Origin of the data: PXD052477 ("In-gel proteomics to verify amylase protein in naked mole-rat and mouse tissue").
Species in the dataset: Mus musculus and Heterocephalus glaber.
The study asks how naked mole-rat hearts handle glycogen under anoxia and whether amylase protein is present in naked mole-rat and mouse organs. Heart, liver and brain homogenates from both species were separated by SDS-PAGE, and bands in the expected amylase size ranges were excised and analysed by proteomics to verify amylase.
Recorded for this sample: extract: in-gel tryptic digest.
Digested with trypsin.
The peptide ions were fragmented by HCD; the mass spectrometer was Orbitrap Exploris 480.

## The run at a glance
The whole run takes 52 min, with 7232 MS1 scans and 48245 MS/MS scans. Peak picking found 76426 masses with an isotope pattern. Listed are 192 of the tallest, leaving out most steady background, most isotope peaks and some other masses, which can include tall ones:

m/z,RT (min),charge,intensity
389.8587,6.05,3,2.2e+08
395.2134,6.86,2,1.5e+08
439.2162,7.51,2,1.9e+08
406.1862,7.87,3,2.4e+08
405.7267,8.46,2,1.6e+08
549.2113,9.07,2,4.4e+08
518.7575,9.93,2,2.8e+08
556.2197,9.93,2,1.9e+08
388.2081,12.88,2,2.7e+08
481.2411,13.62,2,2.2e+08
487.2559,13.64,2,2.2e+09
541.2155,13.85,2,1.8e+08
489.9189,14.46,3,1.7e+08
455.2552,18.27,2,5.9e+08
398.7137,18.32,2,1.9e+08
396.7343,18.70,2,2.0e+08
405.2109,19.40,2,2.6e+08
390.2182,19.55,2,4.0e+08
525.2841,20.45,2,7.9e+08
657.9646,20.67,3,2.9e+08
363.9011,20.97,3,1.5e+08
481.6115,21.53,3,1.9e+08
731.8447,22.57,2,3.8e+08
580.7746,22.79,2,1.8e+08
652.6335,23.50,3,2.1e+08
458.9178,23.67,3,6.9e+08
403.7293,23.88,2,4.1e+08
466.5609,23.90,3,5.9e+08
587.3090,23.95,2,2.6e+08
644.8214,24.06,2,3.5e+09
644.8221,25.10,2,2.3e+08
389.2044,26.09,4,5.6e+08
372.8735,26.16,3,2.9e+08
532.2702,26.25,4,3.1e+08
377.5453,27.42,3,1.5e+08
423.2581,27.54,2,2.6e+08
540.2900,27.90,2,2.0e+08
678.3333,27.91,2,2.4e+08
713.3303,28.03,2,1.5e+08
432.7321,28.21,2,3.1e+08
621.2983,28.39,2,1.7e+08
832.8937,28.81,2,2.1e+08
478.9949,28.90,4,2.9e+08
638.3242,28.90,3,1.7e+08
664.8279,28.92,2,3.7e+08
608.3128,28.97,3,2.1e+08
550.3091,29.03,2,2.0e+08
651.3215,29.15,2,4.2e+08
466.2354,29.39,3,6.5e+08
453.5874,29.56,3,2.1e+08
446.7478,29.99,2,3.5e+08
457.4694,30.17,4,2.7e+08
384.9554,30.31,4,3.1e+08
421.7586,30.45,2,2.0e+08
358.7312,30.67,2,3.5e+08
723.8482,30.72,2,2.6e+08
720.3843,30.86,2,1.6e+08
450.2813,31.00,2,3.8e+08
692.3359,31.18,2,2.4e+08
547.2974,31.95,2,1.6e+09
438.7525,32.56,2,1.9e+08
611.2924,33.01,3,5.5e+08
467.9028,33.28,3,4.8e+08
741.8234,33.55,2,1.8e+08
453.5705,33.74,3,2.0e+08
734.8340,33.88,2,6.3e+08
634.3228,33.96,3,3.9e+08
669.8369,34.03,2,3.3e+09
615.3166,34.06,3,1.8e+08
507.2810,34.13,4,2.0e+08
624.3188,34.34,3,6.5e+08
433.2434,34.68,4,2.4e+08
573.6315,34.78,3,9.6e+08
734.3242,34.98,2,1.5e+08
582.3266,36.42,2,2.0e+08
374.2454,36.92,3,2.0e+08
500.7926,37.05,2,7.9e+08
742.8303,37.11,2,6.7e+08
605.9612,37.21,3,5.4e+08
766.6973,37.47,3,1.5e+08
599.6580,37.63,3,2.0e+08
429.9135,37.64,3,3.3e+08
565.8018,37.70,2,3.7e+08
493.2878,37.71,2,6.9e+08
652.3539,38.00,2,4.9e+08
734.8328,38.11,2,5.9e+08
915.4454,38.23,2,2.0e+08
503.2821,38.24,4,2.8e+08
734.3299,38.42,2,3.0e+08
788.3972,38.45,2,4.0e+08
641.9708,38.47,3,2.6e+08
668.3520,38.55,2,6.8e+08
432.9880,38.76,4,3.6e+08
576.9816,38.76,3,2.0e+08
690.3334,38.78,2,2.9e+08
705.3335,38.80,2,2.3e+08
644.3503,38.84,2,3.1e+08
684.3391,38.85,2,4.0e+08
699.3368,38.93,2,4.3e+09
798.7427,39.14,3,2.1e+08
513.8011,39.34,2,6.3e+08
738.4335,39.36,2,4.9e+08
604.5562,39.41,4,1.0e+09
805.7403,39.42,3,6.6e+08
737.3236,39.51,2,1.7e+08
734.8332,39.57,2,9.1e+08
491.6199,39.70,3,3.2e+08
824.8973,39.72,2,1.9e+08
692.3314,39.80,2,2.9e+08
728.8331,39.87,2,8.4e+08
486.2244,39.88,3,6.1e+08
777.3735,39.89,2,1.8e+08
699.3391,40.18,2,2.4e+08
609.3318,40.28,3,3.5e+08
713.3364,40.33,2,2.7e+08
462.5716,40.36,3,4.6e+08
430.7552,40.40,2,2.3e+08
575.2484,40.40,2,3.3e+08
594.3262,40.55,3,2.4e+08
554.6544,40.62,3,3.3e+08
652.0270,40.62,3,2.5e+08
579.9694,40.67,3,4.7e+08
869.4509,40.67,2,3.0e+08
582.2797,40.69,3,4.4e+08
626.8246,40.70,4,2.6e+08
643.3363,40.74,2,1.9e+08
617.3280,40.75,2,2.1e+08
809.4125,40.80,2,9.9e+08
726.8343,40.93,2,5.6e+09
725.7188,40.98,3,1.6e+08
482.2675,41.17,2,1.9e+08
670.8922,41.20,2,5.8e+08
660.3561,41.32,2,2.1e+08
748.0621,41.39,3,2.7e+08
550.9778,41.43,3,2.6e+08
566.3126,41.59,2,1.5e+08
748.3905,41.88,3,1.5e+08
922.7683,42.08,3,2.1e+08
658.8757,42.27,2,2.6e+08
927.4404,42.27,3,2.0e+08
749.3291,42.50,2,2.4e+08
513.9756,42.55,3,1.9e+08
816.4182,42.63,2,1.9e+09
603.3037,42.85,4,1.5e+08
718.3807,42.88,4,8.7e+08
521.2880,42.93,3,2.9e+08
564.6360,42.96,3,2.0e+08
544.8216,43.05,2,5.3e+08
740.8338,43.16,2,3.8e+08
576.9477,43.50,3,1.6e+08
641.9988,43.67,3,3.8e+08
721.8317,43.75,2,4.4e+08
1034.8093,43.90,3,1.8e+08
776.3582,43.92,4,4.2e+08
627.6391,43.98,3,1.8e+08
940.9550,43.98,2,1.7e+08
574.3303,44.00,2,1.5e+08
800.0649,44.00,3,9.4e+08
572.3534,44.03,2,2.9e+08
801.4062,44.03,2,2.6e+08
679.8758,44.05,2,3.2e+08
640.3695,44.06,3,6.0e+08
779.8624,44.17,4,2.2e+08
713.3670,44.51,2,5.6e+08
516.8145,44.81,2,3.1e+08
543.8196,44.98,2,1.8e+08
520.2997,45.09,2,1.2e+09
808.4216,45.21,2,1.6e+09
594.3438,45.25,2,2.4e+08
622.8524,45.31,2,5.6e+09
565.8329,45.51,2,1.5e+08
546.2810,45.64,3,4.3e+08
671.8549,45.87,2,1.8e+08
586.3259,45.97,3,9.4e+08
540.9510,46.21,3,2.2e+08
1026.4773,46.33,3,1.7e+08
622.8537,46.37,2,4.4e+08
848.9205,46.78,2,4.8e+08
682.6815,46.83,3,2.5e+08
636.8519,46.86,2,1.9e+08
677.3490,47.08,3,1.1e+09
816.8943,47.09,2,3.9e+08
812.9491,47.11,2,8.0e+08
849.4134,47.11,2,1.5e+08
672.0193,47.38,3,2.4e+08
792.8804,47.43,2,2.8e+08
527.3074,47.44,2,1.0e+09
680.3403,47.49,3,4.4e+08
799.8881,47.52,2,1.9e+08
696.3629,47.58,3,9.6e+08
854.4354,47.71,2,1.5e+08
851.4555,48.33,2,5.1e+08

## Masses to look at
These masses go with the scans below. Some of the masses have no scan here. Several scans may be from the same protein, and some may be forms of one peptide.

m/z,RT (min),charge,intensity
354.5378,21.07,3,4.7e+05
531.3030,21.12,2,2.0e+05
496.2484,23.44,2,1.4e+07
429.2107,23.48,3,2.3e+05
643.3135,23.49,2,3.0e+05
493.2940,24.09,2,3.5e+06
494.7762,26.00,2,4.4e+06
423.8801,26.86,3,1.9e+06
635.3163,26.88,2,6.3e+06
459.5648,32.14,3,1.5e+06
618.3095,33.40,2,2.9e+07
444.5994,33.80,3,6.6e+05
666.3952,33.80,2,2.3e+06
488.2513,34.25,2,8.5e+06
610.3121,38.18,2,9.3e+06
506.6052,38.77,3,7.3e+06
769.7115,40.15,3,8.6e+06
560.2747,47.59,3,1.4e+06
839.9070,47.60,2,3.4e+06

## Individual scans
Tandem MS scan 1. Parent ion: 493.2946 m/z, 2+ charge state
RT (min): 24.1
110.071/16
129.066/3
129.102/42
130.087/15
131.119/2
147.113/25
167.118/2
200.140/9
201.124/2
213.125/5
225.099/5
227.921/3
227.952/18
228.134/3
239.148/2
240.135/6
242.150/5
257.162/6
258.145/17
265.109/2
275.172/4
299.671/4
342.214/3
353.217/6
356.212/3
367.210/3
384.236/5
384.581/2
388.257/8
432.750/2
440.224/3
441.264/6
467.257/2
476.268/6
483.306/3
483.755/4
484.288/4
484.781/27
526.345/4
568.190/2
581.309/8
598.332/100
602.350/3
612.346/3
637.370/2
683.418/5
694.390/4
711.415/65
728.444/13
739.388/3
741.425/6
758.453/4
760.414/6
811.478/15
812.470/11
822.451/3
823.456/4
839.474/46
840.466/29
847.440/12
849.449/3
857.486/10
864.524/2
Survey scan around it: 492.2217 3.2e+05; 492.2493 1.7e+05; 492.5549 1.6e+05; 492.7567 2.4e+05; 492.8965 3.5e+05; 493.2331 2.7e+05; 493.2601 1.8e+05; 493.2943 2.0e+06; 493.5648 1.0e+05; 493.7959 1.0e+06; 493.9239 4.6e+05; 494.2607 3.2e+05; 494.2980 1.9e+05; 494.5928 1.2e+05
Ions assigned: 129.102 is y1-18, 130.087 is y1-17, 147.113 is y1, 200.140 is a2, 228.134 is b2, 242.150 is internal LQ, 257.162 is y2-18, 258.145 is y2-17, 275.172 is y2, 299.671 is b5^2, 356.212 is b6^2, 367.210 is b3-17, 384.236 is b3, 388.257 is y3, 483.306 is b4, 484.288 is p-18^2, 484.781 is p-17^2, 581.309 is b5-17, 598.332 is b5, 602.350 is y5, 683.418 is a6, 694.390 is b6-17, 711.415 is b6, 741.425 is y6-17, 758.453 is y6, 811.478 is a7, 822.451 is b7-17, 839.474 is b7
Candidate: NLRVDLQK
Match confidence: 99%
Other contenders: nothing close

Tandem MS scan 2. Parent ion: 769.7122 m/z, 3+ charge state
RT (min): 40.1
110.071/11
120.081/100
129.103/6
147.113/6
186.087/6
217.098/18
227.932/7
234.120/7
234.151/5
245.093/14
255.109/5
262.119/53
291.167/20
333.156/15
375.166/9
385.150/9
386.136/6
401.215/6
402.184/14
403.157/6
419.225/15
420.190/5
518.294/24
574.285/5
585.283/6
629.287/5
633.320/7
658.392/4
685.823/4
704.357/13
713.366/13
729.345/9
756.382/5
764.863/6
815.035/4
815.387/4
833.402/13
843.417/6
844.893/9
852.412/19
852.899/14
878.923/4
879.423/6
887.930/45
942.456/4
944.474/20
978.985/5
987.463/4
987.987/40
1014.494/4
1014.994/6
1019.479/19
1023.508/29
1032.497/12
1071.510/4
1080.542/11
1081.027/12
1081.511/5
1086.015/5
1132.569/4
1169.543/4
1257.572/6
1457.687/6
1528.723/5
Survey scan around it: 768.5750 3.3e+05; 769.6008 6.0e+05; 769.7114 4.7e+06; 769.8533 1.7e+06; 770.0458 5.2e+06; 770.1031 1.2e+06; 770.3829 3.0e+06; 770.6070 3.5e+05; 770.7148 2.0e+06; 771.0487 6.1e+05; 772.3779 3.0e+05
Ions assigned: 110.071 is immonium H, 120.081 is immonium F, 129.103 is y1-18, 147.113 is y1, 186.087 is internal NA, 245.093 is b2-17, 262.119 is b2, 291.167 is y3, 333.156 is b3, 401.215 is y4-18, 419.225 is y4, 420.190 is b4, 518.294 is y5, 633.320 is y6, 704.357 is y7, 713.366 is y12^2, 815.387 is y8-18, 833.402 is y8, 852.412 is y14^2, 878.923 is y15-18^2, 879.423 is y15-17^2, 887.930 is y15^2, 944.474 is y16^2, 978.985 is y17-18^2, 987.987 is y17^2, 1014.494 is y18-18^2, 1014.994 is y18-17^2, 1019.479 is y9, 1023.508 is y18^2, 1132.569 is y10, 1457.687 is b12-17
Candidate: FNASIAYDRHLWEADVQGSK
Match confidence: 99%
Other contenders: nothing close

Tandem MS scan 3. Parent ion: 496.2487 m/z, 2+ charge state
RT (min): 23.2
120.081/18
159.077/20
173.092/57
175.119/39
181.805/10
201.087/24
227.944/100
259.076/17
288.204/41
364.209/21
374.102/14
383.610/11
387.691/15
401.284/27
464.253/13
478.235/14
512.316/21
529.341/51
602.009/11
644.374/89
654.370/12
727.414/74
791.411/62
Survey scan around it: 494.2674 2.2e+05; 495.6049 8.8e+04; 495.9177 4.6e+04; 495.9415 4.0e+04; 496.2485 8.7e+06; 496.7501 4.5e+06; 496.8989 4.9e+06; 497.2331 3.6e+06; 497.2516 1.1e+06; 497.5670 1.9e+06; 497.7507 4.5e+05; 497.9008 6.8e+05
Ions assigned: 173.092 is a2, 175.119 is y1, 201.087 is b2, 288.204 is y2, 387.691 is y6-17^2, 401.284 is y3, 512.316 is y4-17, 529.341 is y4, 644.374 is y5, 727.414 is y6-64, 791.411 is y6
Candidate: AEM[Oxidation]DQILR
Match confidence: 99%
Other contenders: nothing close

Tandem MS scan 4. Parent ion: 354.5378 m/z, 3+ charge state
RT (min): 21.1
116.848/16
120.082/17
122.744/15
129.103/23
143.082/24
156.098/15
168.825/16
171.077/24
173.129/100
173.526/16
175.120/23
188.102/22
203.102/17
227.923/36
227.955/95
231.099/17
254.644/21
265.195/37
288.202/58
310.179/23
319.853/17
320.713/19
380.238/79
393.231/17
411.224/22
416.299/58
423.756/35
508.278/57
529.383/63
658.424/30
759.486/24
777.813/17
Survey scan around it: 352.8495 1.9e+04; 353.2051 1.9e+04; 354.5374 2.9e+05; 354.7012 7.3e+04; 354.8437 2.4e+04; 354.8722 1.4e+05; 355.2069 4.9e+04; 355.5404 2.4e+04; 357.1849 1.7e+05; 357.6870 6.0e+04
Ions assigned: 175.120 is y1, 188.102 is a2, 203.102 is internal TE-28, 231.099 is internal TE, 265.195 is y4^2, 288.202 is y2, 320.713 is y5-18^2, 380.238 is y6^2, 416.299 is y3, 423.756 is y7^2, 529.383 is y4, 658.424 is y5
Candidate: NTSTELKIR
Match confidence: 99%
Other contenders: nothing close

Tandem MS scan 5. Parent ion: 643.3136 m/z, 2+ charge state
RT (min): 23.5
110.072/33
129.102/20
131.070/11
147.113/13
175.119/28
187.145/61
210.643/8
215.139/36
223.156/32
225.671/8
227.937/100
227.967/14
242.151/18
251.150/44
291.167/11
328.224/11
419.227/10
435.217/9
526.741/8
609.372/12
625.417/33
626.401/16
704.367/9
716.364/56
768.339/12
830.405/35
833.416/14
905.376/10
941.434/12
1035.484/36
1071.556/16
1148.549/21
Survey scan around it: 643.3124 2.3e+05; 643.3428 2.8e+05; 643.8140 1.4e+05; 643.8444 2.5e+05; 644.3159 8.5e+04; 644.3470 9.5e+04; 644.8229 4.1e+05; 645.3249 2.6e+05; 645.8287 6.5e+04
Relative to scan 2, the neutral mass is about 1021.50 Da lighter. Recurring here: scan 2's y1, y3, y4, y7 and y8.
Ions assigned: 110.072 is immonium H, 129.102 is y1-18, 147.113 is y1, 223.156 is a2, 251.150 is b2, 291.167 is y3, 419.227 is y4, 435.217 is b3-18, 526.741 is b9^2, 704.367 is y7, 768.339 is b6, 833.416 is y8, 1035.484 is y9, 1148.549 is y10
Candidate: HLW[Oxidation]EADVQGSK
Match confidence: 90%
Other contenders: nothing close

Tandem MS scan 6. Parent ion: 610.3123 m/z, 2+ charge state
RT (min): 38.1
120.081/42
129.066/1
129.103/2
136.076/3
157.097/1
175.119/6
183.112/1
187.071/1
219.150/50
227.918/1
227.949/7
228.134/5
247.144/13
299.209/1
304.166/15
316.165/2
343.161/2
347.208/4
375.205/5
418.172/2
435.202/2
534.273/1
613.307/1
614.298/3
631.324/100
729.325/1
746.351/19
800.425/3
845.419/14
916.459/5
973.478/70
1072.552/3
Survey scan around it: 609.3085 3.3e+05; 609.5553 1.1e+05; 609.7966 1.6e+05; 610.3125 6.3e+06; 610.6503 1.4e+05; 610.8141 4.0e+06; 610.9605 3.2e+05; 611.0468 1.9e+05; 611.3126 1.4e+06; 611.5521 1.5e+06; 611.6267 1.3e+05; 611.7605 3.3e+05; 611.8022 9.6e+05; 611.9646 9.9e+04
Ions assigned: 120.081 is immonium F, 129.066 is internal GA, 129.103 is internal VG-28, 157.097 is internal VG, 175.119 is y1, 219.150 is a2, 228.134 is internal VGA, 247.144 is b2, 304.166 is b3, 316.165 is y5^2, 343.161 is internal GAVD, 347.208 is a4, 375.205 is b4, 418.172 is y3-17, 435.202 is y3, 534.273 is y4, 613.307 is y5-18, 614.298 is y5-17, 631.324 is y5, 729.325 is y6-17, 746.351 is y6, 845.419 is y7, 916.459 is b9, 973.478 is y9, 1072.552 is y10
Candidate: FVGAVDPVMER
Match confidence: 99%
Other contenders: nothing close

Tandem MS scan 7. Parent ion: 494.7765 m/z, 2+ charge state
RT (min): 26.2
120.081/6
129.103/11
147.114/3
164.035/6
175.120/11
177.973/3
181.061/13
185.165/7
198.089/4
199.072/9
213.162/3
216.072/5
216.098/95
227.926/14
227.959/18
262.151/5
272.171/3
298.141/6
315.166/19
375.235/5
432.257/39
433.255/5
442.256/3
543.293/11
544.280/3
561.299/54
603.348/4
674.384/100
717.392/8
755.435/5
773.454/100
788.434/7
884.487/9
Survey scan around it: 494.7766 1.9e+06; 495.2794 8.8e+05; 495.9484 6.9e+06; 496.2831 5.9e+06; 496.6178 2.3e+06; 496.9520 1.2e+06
Ions assigned: 175.120 is y1, 185.165 is internal VI-28, 198.089 is b2-18, 199.072 is b2-17, 213.162 is internal VI, 216.098 is b2, 262.151 is y2, 298.141 is b3-17, 315.166 is b3, 375.235 is y3, 432.257 is y4, 442.256 is y8-18^2, 543.293 is y5-18, 561.299 is y5, 674.384 is y6, 755.435 is y7-18, 773.454 is y7, 884.487 is y8-17
Candidate: SQVIEGISR
Match confidence: 99%
Other contenders: nothing close

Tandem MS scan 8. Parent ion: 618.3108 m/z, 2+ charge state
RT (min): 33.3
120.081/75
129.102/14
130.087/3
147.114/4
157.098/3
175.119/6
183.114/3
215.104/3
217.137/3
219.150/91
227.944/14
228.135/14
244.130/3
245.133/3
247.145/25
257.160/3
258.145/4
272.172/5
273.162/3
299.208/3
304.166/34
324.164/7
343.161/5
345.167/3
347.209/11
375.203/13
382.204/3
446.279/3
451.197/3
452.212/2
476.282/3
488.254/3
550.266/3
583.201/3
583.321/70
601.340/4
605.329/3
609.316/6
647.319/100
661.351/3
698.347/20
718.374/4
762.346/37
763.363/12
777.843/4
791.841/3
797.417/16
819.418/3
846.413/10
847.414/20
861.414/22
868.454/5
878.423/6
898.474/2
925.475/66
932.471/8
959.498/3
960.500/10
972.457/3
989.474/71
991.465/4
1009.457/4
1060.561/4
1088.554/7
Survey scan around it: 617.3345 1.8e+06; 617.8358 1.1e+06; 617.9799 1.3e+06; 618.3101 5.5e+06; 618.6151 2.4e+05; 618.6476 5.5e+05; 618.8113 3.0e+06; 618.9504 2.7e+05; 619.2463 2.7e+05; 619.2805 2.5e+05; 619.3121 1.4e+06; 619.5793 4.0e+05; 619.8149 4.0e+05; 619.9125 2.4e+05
Relative to scan 6, this peptide measures about 16.00 Da heavier. Shared peaks include scan 6's b2, b3, b4 and y1. Shifted by that mass, divided by the ion's charge: scan 6's y3 to 451.197, y4 to 550.266, y5 to 647.319, y5^2 to 324.164, y6 to 762.346.
Ions assigned: 120.081 is immonium F, 129.102 is internal VG-28, 157.098 is internal VG, 175.119 is y1, 215.104 is internal VD, 219.150 is a2, 228.135 is internal VGA, 247.145 is b2, 304.166 is b3, 324.164 is y5^2, 343.161 is internal GAVD, 347.209 is a4, 375.203 is b4, 451.197 is y3, 550.266 is y4, 583.321 is y5-64, 647.319 is y5, 698.347 is y6-64, 762.346 is y6, 797.417 is y7-64, 861.414 is y7, 868.454 is y8-64, 925.475 is y9-64, 989.474 is y9
Candidate: FVGAVDPVM[Oxidation]ER
Match confidence: 99%
Other contenders: nothing close

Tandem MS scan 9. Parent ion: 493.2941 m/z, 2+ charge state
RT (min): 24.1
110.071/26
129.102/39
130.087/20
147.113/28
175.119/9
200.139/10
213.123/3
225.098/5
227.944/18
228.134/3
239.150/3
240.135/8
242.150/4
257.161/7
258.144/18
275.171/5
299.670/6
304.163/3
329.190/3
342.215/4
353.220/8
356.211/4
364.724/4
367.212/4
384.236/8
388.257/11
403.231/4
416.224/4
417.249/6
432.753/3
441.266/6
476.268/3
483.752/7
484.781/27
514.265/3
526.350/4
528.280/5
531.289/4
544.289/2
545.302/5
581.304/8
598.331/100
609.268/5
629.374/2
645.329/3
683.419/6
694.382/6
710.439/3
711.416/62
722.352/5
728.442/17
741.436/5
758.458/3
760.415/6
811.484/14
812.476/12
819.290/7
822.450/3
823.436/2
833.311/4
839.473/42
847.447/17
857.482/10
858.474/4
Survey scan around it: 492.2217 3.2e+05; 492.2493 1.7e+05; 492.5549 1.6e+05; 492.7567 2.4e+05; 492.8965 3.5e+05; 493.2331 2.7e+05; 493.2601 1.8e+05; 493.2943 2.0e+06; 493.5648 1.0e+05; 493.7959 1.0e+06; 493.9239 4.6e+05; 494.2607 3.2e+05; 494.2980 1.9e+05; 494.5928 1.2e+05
The same precursor as scan 1 and at about the same time. Recurring here: that scan's b5^2, b6, b6^2, b7, y1, y2, y3 and y6.
Ions assigned: 129.102 is y1-18, 130.087 is y1-17, 147.113 is y1, 200.139 is a2, 228.134 is b2, 242.150 is internal LQ, 257.161 is y2-18, 258.144 is y2-17, 275.171 is y2, 299.670 is b5^2, 356.211 is b6^2, 367.212 is b3-17, 384.236 is b3, 388.257 is y3, 484.781 is p-17^2, 581.304 is b5-17, 598.331 is b5, 683.419 is a6, 711.416 is b6, 758.458 is y6, 811.484 is a7, 822.450 is b7-17, 839.473 is b7
Candidate: NLRVDLQK
Match confidence: 95%
Other contenders: nothing close

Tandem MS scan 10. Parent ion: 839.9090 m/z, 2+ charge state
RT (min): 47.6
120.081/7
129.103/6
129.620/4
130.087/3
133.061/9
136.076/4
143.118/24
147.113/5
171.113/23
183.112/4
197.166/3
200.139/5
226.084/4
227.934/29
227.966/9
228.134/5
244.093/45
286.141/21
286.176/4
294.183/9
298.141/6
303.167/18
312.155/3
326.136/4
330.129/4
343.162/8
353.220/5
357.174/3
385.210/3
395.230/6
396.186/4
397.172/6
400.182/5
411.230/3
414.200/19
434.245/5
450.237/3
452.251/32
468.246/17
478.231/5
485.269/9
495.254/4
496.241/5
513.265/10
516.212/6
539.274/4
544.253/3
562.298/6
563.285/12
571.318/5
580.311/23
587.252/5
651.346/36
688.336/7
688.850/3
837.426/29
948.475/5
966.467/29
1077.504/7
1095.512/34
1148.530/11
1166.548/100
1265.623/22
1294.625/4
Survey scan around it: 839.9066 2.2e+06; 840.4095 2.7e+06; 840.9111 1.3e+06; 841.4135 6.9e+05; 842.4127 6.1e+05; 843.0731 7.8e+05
Ions assigned: 120.081 is immonium F, 129.103 is y1-18, 130.087 is y1-17, 143.118 is a2, 147.113 is y1, 171.113 is b2, 200.139 is internal QV-28, 228.134 is internal QV, 244.093 is internal DQ, 286.141 is b3, 294.183 is y2, 330.129 is internal AEE, 343.162 is internal DQV, 395.230 is y3, 396.186 is b4-18, 397.172 is b4-17, 414.200 is b4, 434.245 is y4-18, 452.251 is y4, 495.254 is b5-18, 496.241 is b5-17, 513.265 is b5, 516.212 is internal AEEW, 562.298 is y5-18, 563.285 is y5-17, 580.311 is y5, 651.346 is y6, 688.336 is y12-18^2, 837.426 is y7, 966.467 is y8, 1077.504 is y9-18, 1095.512 is y9, 1148.530 is y10-18, 1166.548 is y10, 1265.623 is y11
Candidate: GLDQVAEEWAQGTFK
Match confidence: 99%
Other contenders: nothing close

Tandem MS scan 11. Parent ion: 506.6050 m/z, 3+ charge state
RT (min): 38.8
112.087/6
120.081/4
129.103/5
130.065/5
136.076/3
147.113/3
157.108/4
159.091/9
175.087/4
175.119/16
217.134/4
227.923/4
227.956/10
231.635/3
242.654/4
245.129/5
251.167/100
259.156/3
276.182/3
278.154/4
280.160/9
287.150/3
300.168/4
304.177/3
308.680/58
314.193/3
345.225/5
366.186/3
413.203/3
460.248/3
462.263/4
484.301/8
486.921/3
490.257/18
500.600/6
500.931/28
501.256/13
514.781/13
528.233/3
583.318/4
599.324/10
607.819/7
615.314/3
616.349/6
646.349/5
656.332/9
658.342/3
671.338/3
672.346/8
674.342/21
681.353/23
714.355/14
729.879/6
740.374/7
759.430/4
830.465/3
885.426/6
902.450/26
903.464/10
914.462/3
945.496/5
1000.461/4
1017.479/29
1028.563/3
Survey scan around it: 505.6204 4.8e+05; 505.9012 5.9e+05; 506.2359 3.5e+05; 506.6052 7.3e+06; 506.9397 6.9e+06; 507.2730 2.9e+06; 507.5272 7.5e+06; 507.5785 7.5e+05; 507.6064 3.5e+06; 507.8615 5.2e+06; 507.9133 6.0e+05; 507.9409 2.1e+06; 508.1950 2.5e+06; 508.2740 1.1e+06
Ions assigned: 112.087 is immonium R-17, 120.081 is immonium F, 157.108 is y1-18, 159.091 is immonium W, 175.119 is y1, 242.654 is y4-17^2, 251.167 is y4^2, 276.182 is a2, 287.150 is b2-17, 300.168 is y5-17^2, 304.177 is b2, 308.680 is y5^2, 314.193 is y2-17, 413.203 is internal PSID, 462.263 is a3, 484.301 is y4-17, 490.257 is b3, 500.600 is p-18^3, 500.931 is p-17^3, 514.781 is y9^2, 528.233 is internal PSIDD, 599.324 is y5-17, 607.819 is y10^2, 616.349 is y5, 646.349 is a5, 656.332 is b5-18, 672.346 is b11^2, 674.342 is b5, 681.353 is y11^2, 714.355 is y6-17, 885.426 is b7-17, 902.450 is b7, 914.462 is y8-17, 1000.461 is b8-17, 1017.479 is b8
Candidate: RFWPSIDDGLRR
Match confidence: 99%
Other contenders: nothing close

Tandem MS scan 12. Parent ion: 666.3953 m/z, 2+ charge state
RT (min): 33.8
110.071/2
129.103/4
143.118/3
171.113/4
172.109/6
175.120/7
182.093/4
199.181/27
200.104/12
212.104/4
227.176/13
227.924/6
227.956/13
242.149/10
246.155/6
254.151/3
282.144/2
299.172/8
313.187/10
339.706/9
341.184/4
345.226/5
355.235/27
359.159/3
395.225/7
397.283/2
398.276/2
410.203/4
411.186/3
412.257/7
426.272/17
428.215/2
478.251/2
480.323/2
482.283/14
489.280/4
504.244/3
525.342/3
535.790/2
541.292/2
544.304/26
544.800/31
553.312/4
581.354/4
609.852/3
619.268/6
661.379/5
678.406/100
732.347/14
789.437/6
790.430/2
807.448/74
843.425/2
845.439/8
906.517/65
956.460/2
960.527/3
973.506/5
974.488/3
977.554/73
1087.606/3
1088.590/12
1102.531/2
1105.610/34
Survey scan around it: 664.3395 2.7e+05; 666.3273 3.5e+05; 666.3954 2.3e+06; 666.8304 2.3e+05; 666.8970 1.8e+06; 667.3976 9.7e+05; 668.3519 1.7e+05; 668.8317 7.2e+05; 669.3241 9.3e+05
Ions assigned: 110.071 is immonium H, 143.118 is internal AV-28, 171.113 is internal AV, 172.109 is internal QA-28, 175.120 is y1, 199.181 is a2, 200.104 is internal QA, 227.176 is b2, 242.149 is internal LQ, 246.155 is y2, 299.172 is internal QAV, 313.187 is internal LQA, 339.706 is y6^2, 345.226 is y3, 355.235 is b3, 395.225 is y7-18^2, 398.276 is a4, 412.257 is internal LQAV, 426.272 is b4, 428.215 is internal QAVE, 482.283 is y4, 489.280 is y9^2, 525.342 is b5, 544.304 is y10-18^2, 544.800 is y10-17^2, 553.312 is y10^2, 581.354 is y5, 609.852 is y11^2, 661.379 is y6-17, 678.406 is y6, 789.437 is y7-18, 790.430 is y7-17, 807.448 is y7, 906.517 is y8, 960.527 is y9-17, 977.554 is y9, 1087.606 is y10-18, 1088.590 is y10-17, 1105.610 is y10
Candidate: LLQAVEPVHVAR
Match confidence: 99%
Other contenders: nothing close

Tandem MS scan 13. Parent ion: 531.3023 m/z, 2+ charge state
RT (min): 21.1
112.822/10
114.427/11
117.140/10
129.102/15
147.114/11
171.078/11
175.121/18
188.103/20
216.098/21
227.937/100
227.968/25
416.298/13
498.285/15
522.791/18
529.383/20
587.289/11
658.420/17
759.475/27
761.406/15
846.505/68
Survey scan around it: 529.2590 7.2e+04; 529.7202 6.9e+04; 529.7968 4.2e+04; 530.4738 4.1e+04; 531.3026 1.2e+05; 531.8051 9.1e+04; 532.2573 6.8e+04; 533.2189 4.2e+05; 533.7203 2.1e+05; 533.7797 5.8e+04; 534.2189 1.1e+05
The same neutral mass as scan 4, in a different charge state and at about the same time. Recurring here: scan 4's y1, y3, y4 and y5.
Ions assigned: 175.121 is y1, 188.103 is a2, 216.098 is b2, 416.298 is y3, 522.791 is p-17^2, 529.383 is y4, 658.420 is y5, 759.475 is y6, 846.505 is y7
Candidate: NTSTELKIR
Match confidence: 99%
Other contenders: nothing close

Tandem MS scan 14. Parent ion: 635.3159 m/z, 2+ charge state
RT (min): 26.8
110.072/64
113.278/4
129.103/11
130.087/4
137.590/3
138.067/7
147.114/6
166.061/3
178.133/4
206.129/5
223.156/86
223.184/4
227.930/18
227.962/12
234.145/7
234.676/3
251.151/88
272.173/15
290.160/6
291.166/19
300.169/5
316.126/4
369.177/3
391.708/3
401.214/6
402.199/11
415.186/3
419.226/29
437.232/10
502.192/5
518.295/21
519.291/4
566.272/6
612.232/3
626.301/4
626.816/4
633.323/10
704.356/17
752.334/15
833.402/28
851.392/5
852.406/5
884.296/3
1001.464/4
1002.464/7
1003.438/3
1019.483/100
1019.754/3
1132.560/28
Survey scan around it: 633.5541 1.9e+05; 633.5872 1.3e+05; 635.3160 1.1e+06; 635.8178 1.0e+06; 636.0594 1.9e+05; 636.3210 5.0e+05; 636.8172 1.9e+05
Relative to scan 5, this peptide measures about 16.00 Da lighter. Shared peaks include that scan's b2, y1, y3, y4, y7 and y8. Shifted by that mass: that scan's b6 to 752.334, y9 to 1019.483, y10 to 1132.560.
Ions assigned: 110.072 is immonium H, 129.103 is y1-18, 130.087 is y1-17, 147.114 is y1, 223.156 is a2, 234.145 is y2, 251.151 is b2, 291.166 is y3, 300.169 is internal LW, 401.214 is y4-18, 402.199 is y4-17, 415.186 is internal EADV, 419.226 is y4, 437.232 is b3, 502.192 is internal WEAD, 518.295 is y5, 566.272 is b4, 626.301 is p-18^2, 633.323 is y6, 704.356 is y7, 752.334 is b6, 833.402 is y8, 1001.464 is y9-18, 1002.464 is y9-17, 1019.483 is y9, 1132.560 is y10
Candidate: HLWEADVQGSK
Match confidence: 99%
Other contenders: nothing close

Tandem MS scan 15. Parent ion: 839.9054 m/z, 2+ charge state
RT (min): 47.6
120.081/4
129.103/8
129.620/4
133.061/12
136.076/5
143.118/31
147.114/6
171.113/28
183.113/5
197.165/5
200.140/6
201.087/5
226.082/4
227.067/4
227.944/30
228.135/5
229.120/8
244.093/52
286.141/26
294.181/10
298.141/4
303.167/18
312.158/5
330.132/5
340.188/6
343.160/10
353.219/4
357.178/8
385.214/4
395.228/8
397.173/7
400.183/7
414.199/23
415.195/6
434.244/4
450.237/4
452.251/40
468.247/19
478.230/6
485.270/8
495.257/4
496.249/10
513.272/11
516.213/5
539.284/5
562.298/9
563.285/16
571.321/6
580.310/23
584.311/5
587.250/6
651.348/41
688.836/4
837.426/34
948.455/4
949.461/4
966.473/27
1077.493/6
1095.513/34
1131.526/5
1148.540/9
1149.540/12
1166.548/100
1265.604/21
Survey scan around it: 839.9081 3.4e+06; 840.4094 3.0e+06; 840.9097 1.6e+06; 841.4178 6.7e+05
Same precursor as scan 10 and at about the same time. Shared peaks include scan 10's y4, y5, y6, y7, y8, y9, y10 and y11.
Ions assigned: 120.081 is immonium F, 129.103 is y1-18, 143.118 is a2, 147.114 is y1, 171.113 is b2, 200.140 is internal QV-28, 201.087 is internal AE, 228.135 is internal QV, 229.120 is internal LD, 244.093 is internal DQ, 286.141 is b3, 294.181 is y2, 330.132 is internal AEE, 343.160 is internal DQV, 357.178 is internal LDQ, 395.228 is y3, 397.173 is b4-17, 414.199 is b4, 434.244 is y4-18, 452.251 is y4, 485.270 is a5, 495.257 is b5-18, 496.249 is b5-17, 513.272 is b5, 516.213 is internal AEEW, 562.298 is y5-18, 563.285 is y5-17, 580.310 is y5, 584.311 is b6, 651.348 is y6, 688.836 is y12-17^2, 837.426 is y7, 948.455 is y8-18, 949.461 is y8-18 iso1, 966.473 is y8, 1077.493 is y9-18, 1095.513 is y9, 1148.540 is y10-18, 1149.540 is y10-17, 1166.548 is y10, 1265.604 is y11
Candidate: GLDQVAEEWAQGTFK
Match confidence: 99%
Other contenders: nothing close

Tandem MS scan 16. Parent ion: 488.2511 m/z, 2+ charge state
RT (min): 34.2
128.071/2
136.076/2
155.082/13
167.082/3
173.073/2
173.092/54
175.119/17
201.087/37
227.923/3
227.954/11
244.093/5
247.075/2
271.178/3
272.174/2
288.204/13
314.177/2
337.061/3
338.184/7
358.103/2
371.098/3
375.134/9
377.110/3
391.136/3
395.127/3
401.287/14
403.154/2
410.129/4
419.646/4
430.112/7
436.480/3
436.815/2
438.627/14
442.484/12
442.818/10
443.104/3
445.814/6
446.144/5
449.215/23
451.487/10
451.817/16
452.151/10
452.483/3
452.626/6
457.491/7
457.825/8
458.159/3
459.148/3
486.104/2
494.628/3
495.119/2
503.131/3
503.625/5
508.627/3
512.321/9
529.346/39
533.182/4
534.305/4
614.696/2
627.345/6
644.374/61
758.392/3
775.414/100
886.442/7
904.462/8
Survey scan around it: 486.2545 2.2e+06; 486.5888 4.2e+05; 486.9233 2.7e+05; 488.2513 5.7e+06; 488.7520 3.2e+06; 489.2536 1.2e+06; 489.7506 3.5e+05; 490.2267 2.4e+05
Compared with scan 3, the neutral mass is about 16.00 Da lighter. The peaks in common include that scan's b2, y1, y2, y3, y4 and y5. Shifted by that mass: scan 3's y6 to 775.414.
Ions assigned: 173.092 is a2, 175.119 is y1, 201.087 is b2, 244.093 is internal DQ, 247.075 is internal MD, 271.178 is y2-17, 288.204 is y2, 314.177 is y5-17^2, 375.134 is internal MDQ, 401.287 is y3, 512.321 is y4-17, 529.346 is y4, 627.345 is y5-17, 644.374 is y5, 758.392 is y6-17, 775.414 is y6, 886.442 is y7-18, 904.462 is y7
Candidate: AEMDQILR
Match confidence: 99%
Other contenders: nothing close

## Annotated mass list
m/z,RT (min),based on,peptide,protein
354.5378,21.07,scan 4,NTSTELKIR,PSMD5
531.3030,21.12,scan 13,NTSTELKIR,PSMD5
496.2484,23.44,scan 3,AEM[Oxidation]DQILR,ASL
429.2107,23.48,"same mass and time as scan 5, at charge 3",HLW[Oxidation]EADVQGSK,ASL
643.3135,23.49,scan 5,HLW[Oxidation]EADVQGSK,ASL
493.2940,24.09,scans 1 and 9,NLRVDLQK,PSMD5
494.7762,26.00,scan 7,SQVIEGISR,Pacs1
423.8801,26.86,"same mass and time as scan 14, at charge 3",HLWEADVQGSK,ASL
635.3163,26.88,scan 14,HLWEADVQGSK,ASL
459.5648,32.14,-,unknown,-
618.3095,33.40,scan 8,FVGAVDPVM[Oxidation]ER,ASL
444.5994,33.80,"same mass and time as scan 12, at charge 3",LLQAVEPVHVAR,PSMD5
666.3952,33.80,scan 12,LLQAVEPVHVAR,PSMD5
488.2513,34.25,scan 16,AEMDQILR,ASL
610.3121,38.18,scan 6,FVGAVDPVMER,ASL
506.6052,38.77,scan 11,RFWPSIDDGLRR,5'-3' exonuclease PLD3 (G5C9Y1)
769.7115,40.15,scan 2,FNASIAYDRHLWEADVQGSK,ASL
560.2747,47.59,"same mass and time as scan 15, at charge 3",GLDQVAEEWAQGTFK,ASL
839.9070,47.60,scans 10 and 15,GLDQVAEEWAQGTFK,ASL

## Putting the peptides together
- Scans 1, 4, 9, 12 and 13: 3 peptides of 26S proteasome non-ATPase regulatory subunit 5 (PSMD5, G5AXS9, Heterocephalus glaber). These scans cover residues 71-90 and 352-360 of its 504 residues.
- Scans 2, 3, 5, 6, 8, 10, 14, 15 and 16: 5 peptides of Argininosuccinate lyase (ASL, A0A0N8ESY0, Heterocephalus glaber). These scans cover residues 13-43 and 58-80 of its 472 residues.